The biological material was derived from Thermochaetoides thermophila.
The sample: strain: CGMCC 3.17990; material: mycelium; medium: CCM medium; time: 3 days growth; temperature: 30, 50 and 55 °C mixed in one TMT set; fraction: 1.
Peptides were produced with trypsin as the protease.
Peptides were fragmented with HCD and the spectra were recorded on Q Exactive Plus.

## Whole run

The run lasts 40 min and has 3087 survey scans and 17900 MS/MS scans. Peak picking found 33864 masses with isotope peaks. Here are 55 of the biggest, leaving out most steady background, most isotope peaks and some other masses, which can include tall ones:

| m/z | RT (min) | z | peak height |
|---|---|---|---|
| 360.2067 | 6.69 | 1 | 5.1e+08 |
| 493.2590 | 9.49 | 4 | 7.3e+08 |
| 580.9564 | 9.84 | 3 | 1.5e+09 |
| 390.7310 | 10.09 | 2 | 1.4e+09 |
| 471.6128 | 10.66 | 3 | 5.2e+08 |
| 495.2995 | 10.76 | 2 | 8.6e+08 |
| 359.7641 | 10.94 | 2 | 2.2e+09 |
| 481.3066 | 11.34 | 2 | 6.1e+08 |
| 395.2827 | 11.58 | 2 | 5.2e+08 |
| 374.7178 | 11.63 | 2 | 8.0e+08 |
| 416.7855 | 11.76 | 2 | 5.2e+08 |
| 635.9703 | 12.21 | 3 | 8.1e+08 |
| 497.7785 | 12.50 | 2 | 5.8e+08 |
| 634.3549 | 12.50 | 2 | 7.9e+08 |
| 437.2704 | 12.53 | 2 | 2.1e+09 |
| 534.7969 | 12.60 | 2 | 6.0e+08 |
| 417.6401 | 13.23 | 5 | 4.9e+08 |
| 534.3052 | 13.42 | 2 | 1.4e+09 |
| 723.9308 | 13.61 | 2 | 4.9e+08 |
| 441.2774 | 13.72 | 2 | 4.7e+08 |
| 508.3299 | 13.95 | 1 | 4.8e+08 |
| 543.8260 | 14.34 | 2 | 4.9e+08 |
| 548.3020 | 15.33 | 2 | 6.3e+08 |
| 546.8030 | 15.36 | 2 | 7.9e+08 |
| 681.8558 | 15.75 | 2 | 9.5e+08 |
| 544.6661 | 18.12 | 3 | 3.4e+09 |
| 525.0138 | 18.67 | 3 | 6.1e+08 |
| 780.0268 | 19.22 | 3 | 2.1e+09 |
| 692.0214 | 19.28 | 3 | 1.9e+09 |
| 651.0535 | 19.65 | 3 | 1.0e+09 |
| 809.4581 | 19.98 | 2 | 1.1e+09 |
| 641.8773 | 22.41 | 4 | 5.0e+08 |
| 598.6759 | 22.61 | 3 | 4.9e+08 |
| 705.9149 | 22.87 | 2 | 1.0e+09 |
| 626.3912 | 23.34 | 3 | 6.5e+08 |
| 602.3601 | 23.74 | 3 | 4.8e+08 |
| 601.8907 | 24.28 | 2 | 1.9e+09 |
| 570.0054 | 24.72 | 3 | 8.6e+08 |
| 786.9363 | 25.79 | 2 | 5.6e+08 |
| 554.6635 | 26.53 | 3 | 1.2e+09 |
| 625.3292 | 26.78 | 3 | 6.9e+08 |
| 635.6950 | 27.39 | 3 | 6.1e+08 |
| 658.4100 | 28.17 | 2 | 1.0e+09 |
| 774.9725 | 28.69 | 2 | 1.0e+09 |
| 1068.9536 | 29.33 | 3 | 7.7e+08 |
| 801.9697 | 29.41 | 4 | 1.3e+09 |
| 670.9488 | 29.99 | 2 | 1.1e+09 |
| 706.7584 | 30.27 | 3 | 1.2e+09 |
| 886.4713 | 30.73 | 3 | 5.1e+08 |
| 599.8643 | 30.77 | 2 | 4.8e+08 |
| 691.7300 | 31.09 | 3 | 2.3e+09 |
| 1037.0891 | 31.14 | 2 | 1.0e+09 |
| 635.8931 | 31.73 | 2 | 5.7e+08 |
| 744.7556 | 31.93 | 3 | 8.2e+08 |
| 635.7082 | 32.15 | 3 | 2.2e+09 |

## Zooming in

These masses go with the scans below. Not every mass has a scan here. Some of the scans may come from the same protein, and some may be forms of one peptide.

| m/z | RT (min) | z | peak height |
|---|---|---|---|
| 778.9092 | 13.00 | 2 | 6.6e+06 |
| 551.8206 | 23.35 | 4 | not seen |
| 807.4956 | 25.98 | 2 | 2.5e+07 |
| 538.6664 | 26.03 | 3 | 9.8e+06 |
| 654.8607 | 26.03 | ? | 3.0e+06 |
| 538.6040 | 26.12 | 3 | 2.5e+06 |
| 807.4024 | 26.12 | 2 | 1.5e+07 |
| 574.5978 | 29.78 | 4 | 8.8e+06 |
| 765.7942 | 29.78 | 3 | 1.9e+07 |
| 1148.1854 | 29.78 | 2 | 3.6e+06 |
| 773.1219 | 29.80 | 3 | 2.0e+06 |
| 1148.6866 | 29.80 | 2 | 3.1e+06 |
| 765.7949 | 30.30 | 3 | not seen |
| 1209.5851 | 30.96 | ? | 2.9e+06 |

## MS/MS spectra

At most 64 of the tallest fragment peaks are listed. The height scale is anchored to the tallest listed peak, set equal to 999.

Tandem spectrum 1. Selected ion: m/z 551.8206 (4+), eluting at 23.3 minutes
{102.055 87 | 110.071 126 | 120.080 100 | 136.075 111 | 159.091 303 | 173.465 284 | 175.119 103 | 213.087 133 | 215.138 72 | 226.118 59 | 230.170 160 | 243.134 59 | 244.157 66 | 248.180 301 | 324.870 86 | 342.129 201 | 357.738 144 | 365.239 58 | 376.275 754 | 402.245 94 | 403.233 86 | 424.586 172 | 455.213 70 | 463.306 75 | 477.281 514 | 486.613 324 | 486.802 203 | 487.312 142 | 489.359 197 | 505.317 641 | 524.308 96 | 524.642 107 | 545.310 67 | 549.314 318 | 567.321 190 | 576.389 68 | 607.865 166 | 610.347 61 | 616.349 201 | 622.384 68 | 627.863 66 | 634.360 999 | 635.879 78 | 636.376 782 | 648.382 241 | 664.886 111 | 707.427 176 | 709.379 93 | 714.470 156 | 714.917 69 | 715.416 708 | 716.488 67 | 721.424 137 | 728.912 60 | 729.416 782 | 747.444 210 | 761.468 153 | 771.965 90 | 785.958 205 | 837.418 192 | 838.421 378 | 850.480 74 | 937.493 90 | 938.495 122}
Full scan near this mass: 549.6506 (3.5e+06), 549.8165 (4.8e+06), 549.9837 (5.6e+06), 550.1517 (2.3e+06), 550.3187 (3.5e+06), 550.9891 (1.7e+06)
Leading candidate: [TMT6plex]-RK[TMT6plex]NDLEGWLEEK[TMT6plex] (confidence 95%)
Protein: Uncharacterized protein (CTHT_0032660, G0S589, Chaetomium thermophilum)
What each peak is: immonium E (102.06), immonium W (159.09), int LE-28 (215.14), intact tag (230.17), int LE (243.13), y2-18^2 (244.16), b4^3 (324.87), y1 (376.28), b7^3 (424.59), b8^3 (486.61), b4^2 (486.80), y2-18 (487.31), y2 (505.32), b9^3 (524.31), b9^3 isotope (524.64), b10^3 (567.32), b6^2 (607.87), y3-18 (616.35), b7-17^2 (627.86), y3 (634.36), b7^2 (636.38), b8^2 (729.42), y4 (747.44), b9^2 (785.96), b10^2 (850.48)

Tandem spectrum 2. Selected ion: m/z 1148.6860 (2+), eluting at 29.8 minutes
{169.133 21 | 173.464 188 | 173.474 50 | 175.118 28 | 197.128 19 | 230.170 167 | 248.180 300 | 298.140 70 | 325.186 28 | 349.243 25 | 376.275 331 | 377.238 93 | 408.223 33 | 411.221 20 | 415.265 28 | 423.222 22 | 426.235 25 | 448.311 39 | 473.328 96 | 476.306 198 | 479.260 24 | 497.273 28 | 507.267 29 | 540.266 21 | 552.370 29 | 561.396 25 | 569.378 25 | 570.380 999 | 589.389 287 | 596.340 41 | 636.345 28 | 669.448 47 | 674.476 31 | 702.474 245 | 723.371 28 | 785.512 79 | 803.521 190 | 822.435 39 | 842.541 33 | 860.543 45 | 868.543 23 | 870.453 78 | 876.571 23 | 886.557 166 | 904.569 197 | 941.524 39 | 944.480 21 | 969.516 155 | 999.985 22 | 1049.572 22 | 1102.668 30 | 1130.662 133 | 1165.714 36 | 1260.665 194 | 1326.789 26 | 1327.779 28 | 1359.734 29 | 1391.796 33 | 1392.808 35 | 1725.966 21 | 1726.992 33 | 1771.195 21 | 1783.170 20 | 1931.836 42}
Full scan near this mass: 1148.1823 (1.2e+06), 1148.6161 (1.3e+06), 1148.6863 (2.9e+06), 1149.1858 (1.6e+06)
Leading candidate: [TMT6plex]-FVIITTPEPVGATAVPPK[TMT6plex] at M+1 (confidence 99%)
Protein: Eukaryotic translation initiation factor 3 subunit B (PRT1, G0RXS6, Chaetomium thermophilum)
What each peak is: int PV-28 (169.13), int PV (197.13), intact tag (230.17), int PVGA (325.19), a1 (349.24), y1 (376.28), b1 (377.24), int PEPV (423.22), int PVGAT (426.24), a2 (448.31), y2 (473.33), b2 (476.31), int PVGATA (497.27), y3-18 (552.37), a3 (561.40), y3 (570.38), b3 (589.39), y4 (669.45), a4 (674.48), b4 (702.47), b5-18 (785.51), b5 (803.52), a6 (876.57), b6-18 (886.56), b6 (904.57), a8 (1102.67), b8 (1130.66), y10 (1165.71), b10 (1326.79), y12 (1391.80), y12 isotope (1392.81)

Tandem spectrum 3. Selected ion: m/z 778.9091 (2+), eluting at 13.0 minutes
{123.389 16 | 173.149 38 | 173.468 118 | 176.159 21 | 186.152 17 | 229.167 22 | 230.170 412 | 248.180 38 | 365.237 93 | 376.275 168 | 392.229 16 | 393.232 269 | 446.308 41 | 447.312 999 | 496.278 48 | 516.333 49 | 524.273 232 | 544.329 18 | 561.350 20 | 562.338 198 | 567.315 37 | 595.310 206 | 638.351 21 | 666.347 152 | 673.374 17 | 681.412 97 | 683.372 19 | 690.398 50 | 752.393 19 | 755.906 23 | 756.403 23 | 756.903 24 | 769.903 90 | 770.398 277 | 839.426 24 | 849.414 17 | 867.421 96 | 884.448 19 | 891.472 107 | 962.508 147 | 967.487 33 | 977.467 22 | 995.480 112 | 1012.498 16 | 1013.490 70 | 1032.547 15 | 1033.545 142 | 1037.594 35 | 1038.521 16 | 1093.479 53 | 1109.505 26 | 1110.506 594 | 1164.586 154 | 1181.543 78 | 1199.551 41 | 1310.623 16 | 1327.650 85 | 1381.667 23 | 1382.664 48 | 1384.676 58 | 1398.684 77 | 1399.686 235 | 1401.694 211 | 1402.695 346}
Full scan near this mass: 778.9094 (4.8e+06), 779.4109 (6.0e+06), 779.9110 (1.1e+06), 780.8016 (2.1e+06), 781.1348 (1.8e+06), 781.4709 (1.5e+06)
Leading candidate: [TMT6plex]-YDWVWSDK[TMT6plex] (confidence 70%)
Protein: Insecticidal crystal toxin domain-containing protein (CTHT_0001460, G0RZ25, Chaetomium thermophilum), if the peptide is right
What each peak is: intact tag (230.17), a1 (365.24), y1 (376.28), b1 (393.23), a3 (666.35), precursor-18^2 (769.90), precursor-17^2 (770.40), y6-17 (1032.55), y7 (1164.59), b7 (1181.54)

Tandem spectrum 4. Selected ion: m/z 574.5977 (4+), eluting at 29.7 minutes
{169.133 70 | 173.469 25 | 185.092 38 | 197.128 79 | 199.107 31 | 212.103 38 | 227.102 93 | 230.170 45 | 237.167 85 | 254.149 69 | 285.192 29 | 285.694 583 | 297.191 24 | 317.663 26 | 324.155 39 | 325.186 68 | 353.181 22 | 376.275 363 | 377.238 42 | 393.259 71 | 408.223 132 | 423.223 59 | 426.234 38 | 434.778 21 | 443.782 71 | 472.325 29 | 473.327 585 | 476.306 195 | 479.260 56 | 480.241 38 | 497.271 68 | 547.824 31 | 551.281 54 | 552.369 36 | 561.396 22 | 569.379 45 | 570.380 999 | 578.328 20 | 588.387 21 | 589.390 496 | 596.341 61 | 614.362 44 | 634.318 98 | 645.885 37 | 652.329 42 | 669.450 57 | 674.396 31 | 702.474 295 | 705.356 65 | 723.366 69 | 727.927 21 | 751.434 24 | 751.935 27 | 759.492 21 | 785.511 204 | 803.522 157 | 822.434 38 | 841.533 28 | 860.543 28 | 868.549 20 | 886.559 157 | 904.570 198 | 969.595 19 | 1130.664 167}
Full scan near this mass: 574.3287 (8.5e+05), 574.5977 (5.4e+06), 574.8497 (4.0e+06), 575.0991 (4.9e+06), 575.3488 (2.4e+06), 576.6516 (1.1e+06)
Leading candidate: [TMT6plex]-FVIITTPEPVGATAVPPK[TMT6plex] (confidence 99%)
Protein: Eukaryotic translation initiation factor 3 subunit B (PRT1, G0RXS6, Chaetomium thermophilum)
What each peak is: int PV-28 (169.13), int PV (197.13), int TP (199.11), int PE (227.10), intact tag (230.17), y2^2 (237.17), int PVG (254.15), y3^2 (285.69), int PEP (324.16), int PVGA (325.19), y1 (376.28), b1 (377.24), int PEPV (423.22), int PVGAT (426.23), y2 (473.33), b2 (476.31), int PEPVG (480.24), int PVGATA (497.27), int PEPVGA (551.28), y3-18 (552.37), a3 (561.40), y3 (570.38), b3 (589.39), y4 (669.45), b4 (702.47), b5-18 (785.51), b5 (803.52), y6 (841.53), b6-18 (886.56), b6 (904.57), y8 (969.60), b8 (1130.66)

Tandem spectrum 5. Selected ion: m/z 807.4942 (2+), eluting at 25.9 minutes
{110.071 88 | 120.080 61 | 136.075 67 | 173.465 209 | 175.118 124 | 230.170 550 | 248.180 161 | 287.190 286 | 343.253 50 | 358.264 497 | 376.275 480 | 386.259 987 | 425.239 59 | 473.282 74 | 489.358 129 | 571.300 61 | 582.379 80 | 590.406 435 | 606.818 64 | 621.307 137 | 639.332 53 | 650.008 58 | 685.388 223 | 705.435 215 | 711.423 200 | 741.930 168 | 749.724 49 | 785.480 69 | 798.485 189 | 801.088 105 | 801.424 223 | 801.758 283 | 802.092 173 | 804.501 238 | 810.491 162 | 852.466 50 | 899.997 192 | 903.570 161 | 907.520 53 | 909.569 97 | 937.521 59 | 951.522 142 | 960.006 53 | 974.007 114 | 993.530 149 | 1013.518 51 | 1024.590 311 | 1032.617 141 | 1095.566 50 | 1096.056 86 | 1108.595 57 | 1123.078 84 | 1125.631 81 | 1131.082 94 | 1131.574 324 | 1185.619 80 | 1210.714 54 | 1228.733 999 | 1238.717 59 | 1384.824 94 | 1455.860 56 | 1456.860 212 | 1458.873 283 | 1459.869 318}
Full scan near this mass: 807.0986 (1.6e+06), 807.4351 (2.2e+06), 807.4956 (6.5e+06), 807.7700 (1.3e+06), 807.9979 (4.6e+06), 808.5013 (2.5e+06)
Leading candidate: [TMT6plex]-GVPVEVVDTIK[TMT6plex] (confidence 99%)
Protein: Eukaryotic translation initiation factor 3 subunit B (PRT1, G0RXS6, Chaetomium thermophilum)
What each peak is: intact tag (230.17), b1 (287.19), a2 (358.26), y1 (376.28), b2 (386.26), int VPVE (425.24), y2 (489.36), b4 (582.38), y3 (590.41), int PVEVVD (639.33), y4 (705.44), b5 (711.42), precursor-18^2 (798.49), y5 (804.50), b6 (810.49), y6 (903.57), b8 (1024.59), y7 (1032.62), b9 (1125.63), y9-18 (1210.71), y9 (1228.73), b10 (1238.72)

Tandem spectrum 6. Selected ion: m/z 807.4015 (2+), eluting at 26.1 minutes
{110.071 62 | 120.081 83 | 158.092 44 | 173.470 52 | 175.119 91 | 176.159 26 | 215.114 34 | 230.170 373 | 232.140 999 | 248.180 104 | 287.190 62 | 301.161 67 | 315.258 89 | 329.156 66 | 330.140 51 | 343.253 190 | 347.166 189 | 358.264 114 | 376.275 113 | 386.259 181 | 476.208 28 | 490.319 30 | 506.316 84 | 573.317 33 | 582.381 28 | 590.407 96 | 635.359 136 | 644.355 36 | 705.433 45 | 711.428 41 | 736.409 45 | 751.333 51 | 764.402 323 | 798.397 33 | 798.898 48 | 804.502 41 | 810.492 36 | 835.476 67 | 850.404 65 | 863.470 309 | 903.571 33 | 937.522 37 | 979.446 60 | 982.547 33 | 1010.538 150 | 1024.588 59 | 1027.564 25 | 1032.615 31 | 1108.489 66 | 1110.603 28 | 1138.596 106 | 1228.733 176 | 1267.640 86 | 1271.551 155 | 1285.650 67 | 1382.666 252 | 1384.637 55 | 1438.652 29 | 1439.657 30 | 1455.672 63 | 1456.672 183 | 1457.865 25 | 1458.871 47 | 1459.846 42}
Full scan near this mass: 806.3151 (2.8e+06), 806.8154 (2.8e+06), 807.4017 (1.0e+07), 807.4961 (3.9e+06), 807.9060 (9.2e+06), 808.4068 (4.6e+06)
Leading candidate: [TMT6plex]-LYEEVFQEN[Deamidated]GR (confidence 99%)
Protein: Methyltransferase-like protein (CTHT_0058360, G0SCT5, Chaetomium thermophilum)
What each peak is: immonium F (120.08), y1-17 (158.09), y1 (175.12), y2-17 (215.11), intact tag (230.17), y2 (232.14), a1 (315.26), y3-18 (329.16), y3-17 (330.14), b1 (343.25), y3 (347.17), y4 (476.21), b2 (506.32), b3 (635.36), a4 (736.41), y6 (751.33), b4 (764.40), precursor-18^2 (798.40), precursor-18^2 isotope (798.90), a5 (835.48), y7 (850.40), b5 (863.47), y8 (979.45), a6 (982.55), b6 (1010.54), y9 (1108.49), a7 (1110.60), b7 (1138.60), b8 (1267.64), y10 (1271.55), b9 (1382.67)

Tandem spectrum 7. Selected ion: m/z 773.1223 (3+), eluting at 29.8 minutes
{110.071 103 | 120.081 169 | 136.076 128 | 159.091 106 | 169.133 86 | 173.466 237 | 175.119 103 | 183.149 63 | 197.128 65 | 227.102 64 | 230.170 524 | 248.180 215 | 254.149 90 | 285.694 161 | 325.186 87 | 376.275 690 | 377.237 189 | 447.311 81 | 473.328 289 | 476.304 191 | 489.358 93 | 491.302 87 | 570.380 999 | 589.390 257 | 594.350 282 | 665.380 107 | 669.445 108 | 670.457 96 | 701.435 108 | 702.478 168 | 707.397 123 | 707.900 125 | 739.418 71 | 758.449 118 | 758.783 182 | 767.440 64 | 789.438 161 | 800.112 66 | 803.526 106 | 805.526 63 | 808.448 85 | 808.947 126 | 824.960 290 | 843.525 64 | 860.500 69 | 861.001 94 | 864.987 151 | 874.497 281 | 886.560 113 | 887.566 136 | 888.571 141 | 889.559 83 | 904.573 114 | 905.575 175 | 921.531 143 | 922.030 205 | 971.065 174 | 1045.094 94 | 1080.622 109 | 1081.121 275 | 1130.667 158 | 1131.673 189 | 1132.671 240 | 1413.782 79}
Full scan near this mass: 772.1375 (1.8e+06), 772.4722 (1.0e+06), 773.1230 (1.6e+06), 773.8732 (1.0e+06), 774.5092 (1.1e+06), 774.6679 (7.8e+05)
Leading candidate: no confident match

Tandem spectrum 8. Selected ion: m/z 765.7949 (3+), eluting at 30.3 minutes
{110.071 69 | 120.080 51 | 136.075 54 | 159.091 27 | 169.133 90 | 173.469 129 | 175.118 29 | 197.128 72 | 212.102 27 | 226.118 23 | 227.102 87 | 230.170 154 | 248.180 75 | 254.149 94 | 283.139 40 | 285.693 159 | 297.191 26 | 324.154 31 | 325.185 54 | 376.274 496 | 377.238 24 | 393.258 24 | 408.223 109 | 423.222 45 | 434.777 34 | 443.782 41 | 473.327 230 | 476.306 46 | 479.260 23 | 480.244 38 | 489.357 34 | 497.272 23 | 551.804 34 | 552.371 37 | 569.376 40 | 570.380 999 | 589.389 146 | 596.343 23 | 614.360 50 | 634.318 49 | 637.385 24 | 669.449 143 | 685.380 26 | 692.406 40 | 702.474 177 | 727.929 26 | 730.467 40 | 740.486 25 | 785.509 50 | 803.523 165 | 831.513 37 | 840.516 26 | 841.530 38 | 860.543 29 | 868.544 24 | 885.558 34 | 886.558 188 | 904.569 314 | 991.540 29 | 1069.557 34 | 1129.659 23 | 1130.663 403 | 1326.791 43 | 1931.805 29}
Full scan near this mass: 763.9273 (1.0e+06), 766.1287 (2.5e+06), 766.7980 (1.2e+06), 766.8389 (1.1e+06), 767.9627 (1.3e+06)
Same neutral mass as scan 4, in a different charge state. Shared peaks include scan 4's b6, b8, y1, y2, y3, y3^2, y4 and y6.
Leading candidate: [TMT6plex]-FVIITTPEPVGATAVPPK[TMT6plex] (confidence 99%)
Protein: Eukaryotic translation initiation factor 3 subunit B (PRT1, G0RXS6, Chaetomium thermophilum)
What each peak is: immonium F (120.08), int PV-28 (169.13), int PV (197.13), int PE (227.10), intact tag (230.17), int PVG (254.15), y3^2 (285.69), int PEP (324.15), int PVGA (325.19), y1 (376.27), b1 (377.24), int PEPV (423.22), y2 (473.33), b2 (476.31), int PEPVG (480.24), int PVGATA (497.27), y3-18 (552.37), y3 (570.38), b3 (589.39), y4 (669.45), b4 (702.47), y5 (740.49), b5-18 (785.51), b5 (803.52), y6 (841.53), b6-18 (886.56), b6 (904.57), b8 (1130.66), b10 (1326.79)

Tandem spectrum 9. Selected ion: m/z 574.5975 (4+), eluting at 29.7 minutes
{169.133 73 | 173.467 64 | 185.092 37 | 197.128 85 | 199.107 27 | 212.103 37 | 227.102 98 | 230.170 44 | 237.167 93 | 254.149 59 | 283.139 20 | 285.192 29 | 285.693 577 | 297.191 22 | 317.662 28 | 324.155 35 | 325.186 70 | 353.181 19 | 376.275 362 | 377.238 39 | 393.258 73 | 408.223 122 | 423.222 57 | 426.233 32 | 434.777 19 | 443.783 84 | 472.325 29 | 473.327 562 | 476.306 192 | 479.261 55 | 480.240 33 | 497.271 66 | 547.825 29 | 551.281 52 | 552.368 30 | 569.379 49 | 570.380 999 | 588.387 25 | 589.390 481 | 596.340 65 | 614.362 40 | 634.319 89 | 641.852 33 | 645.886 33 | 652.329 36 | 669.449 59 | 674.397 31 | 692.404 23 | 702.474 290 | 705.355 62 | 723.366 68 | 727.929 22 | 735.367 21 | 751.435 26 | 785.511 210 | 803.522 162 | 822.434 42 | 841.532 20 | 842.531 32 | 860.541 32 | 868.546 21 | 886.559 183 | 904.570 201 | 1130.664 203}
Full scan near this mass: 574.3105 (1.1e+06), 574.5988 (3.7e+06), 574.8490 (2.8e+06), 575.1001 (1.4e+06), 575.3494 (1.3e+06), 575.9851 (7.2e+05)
The same precursor as scan 4 and at about the same time. The peaks in common include scan 4's b8, y1, y2, y2^2, y3, y3^2, y4 and y6.
Leading candidate: [TMT6plex]-FVIITTPEPVGATAVPPK[TMT6plex] (confidence 99%)
Protein: Eukaryotic translation initiation factor 3 subunit B (PRT1, G0RXS6, Chaetomium thermophilum)
What each peak is: int PV-28 (169.13), int PV (197.13), int TP (199.11), int PE (227.10), intact tag (230.17), y2^2 (237.17), int PVG (254.15), y3^2 (285.69), int PEP (324.16), int PVGA (325.19), y1 (376.28), b1 (377.24), int PEPV (423.22), int PVGAT (426.23), y2 (473.33), b2 (476.31), int PVGATA (497.27), int PEPVGA (551.28), y3-18 (552.37), y3 (570.38), b3 (589.39), y4 (669.45), b4 (702.47), b5-18 (785.51), b5 (803.52), y6 (841.53), b6-18 (886.56), b6 (904.57), b8 (1130.66)

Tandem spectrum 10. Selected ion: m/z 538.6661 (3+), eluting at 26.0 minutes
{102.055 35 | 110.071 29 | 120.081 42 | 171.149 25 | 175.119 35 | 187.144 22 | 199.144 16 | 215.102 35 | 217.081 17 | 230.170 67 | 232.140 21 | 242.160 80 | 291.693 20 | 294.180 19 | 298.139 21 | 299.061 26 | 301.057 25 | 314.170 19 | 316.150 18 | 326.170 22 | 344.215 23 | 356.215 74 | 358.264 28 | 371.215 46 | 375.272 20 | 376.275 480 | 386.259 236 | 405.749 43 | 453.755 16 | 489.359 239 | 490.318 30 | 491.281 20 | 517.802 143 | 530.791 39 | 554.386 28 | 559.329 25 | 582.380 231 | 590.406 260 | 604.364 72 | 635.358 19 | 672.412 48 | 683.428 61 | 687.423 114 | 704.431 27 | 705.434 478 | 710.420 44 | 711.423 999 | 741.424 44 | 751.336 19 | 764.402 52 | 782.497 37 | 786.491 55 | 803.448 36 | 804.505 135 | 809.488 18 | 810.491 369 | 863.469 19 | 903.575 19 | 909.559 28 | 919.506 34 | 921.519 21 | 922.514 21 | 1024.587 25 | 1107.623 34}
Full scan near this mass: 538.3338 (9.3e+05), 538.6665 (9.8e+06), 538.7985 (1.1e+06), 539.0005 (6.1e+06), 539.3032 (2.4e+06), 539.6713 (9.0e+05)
Same neutral mass as scan 5, at another charge and at about the same time. The peaks in common include scan 5's b6, b8, y1, y2, y3, y4, y5 and y6.
Leading candidate: [TMT6plex]-GVPVEVVDTIK[TMT6plex] (confidence 99%)
Protein: Eukaryotic translation initiation factor 3 subunit B (PRT1, G0RXS6, Chaetomium thermophilum)
What each peak is: immonium E (102.06), int VV-28 (171.15), int VV (199.14), int VD (215.10), int DT (217.08), intact tag (230.17), int VDT-18 (298.14), int VVD (314.17), int VDT (316.15), int PVE (326.17), y4-18^2 (344.22), a2 (358.26), y1 (376.28), b2 (386.26), y2 (489.36), a4 (554.39), b4 (582.38), y3 (590.41), a5 (683.43), y4-18 (687.42), y4 (705.43), b5 (711.42), a6 (782.50), y5-18 (786.49), y5 (804.51), b6 (810.49), y6 (903.58), b7 (909.56), b8 (1024.59), b9-18 (1107.62)

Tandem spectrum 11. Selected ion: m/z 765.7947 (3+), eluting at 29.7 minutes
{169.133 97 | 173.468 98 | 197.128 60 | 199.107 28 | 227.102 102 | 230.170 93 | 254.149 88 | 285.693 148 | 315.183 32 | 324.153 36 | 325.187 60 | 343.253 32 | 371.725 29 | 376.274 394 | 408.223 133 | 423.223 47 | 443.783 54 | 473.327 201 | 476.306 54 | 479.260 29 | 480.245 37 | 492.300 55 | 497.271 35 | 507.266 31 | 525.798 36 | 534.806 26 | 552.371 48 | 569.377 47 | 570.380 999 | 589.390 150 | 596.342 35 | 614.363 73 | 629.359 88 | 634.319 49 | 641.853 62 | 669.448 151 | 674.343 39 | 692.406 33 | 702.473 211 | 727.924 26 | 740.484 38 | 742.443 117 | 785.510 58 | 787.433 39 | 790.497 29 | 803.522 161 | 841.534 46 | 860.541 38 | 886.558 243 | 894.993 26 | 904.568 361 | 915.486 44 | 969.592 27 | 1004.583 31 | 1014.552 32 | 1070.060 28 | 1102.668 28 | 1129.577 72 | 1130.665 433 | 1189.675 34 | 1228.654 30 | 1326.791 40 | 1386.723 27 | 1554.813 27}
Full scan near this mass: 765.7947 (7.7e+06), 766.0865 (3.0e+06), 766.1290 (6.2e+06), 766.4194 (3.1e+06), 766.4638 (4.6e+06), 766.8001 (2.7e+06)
The same neutral mass as scan 4, at another charge and at about the same time. The peaks in common include scan 4's b8, y1, y2, y3, y3^2, y4, y6 and y8.
Leading candidate: [TMT6plex]-FVIITTPEPVGATAVPPK[TMT6plex] (confidence 99%)
Protein: Eukaryotic translation initiation factor 3 subunit B (PRT1, G0RXS6, Chaetomium thermophilum)
What each peak is: int PV-28 (169.13), int PV (197.13), int TP (199.11), int PE (227.10), intact tag (230.17), int PVG (254.15), y3^2 (285.69), int PEP (324.15), int PVGA (325.19), y1 (376.27), int PEPV (423.22), y2 (473.33), b2 (476.31), int PEPVG (480.25), int PVGATA (497.27), y3-18 (552.37), y3 (570.38), b3 (589.39), y4 (669.45), b4 (702.47), y5 (740.48), b5-18 (785.51), b5 (803.52), y6 (841.53), b6-18 (886.56), b6 (904.57), y8 (969.59), a8 (1102.67), b8 (1130.67), b10 (1326.79)
Looks chimeric with: [TMT6plex]-YVHLPASAVDVQLLEDAAR, 3+, precursor 766.09. Ions: b2 (492.30), b3 (629.36), y6 (674.34), b4 (742.44), y7 (787.43), y8 (915.49), y9 (1014.55), y10 (1129.58), y11 (1228.65), y13 (1386.72), y15 (1554.81)

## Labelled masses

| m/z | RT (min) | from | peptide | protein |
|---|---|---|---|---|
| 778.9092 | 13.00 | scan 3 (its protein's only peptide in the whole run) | [TMT6plex]-YDWVWSDK[TMT6plex] (uncertain) | Insecticidal crystal toxin domain-containing protein (G0RZ25), if the peptide is right (rests on one peptide) |
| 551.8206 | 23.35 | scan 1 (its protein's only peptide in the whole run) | [TMT6plex]-RK[TMT6plex]NDLEGWLEEK[TMT6plex] | Uncharacterized protein (G0S589) (rests on one peptide) |
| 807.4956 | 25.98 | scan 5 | [TMT6plex]-GVPVEVVDTIK[TMT6plex] | PRT1 |
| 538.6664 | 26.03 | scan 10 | [TMT6plex]-GVPVEVVDTIK[TMT6plex] | PRT1 |
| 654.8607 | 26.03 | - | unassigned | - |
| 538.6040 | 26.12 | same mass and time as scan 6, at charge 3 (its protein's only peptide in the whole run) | [TMT6plex]-LYEEVFQEN[Deamidated]GR | Methyltransferase-like protein (G0SCT5) (rests on one peptide) |
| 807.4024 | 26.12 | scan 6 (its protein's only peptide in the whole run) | [TMT6plex]-LYEEVFQEN[Deamidated]GR | Methyltransferase-like protein (G0SCT5) (rests on one peptide) |
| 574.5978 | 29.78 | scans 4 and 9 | [TMT6plex]-FVIITTPEPVGATAVPPK[TMT6plex] | PRT1 |
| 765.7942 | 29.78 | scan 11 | [TMT6plex]-FVIITTPEPVGATAVPPK[TMT6plex] | PRT1 |
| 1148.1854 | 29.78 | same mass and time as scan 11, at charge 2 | [TMT6plex]-FVIITTPEPVGATAVPPK[TMT6plex] | PRT1 |
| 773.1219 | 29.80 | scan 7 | unassigned | - |
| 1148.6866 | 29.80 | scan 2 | [TMT6plex]-FVIITTPEPVGATAVPPK[TMT6plex] at M+1 | PRT1 |
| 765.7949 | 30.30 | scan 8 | [TMT6plex]-FVIITTPEPVGATAVPPK[TMT6plex] | PRT1 |
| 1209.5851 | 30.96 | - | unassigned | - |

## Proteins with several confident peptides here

- Scans 2, 4, 5, 8, 9, 10 and 11: 2 peptides of Eukaryotic translation initiation factor 3 subunit B (PRT1, G0RXS6, Chaetomium thermophilum). These scans cover residues 452-462 and 477-494 of its 746 residues.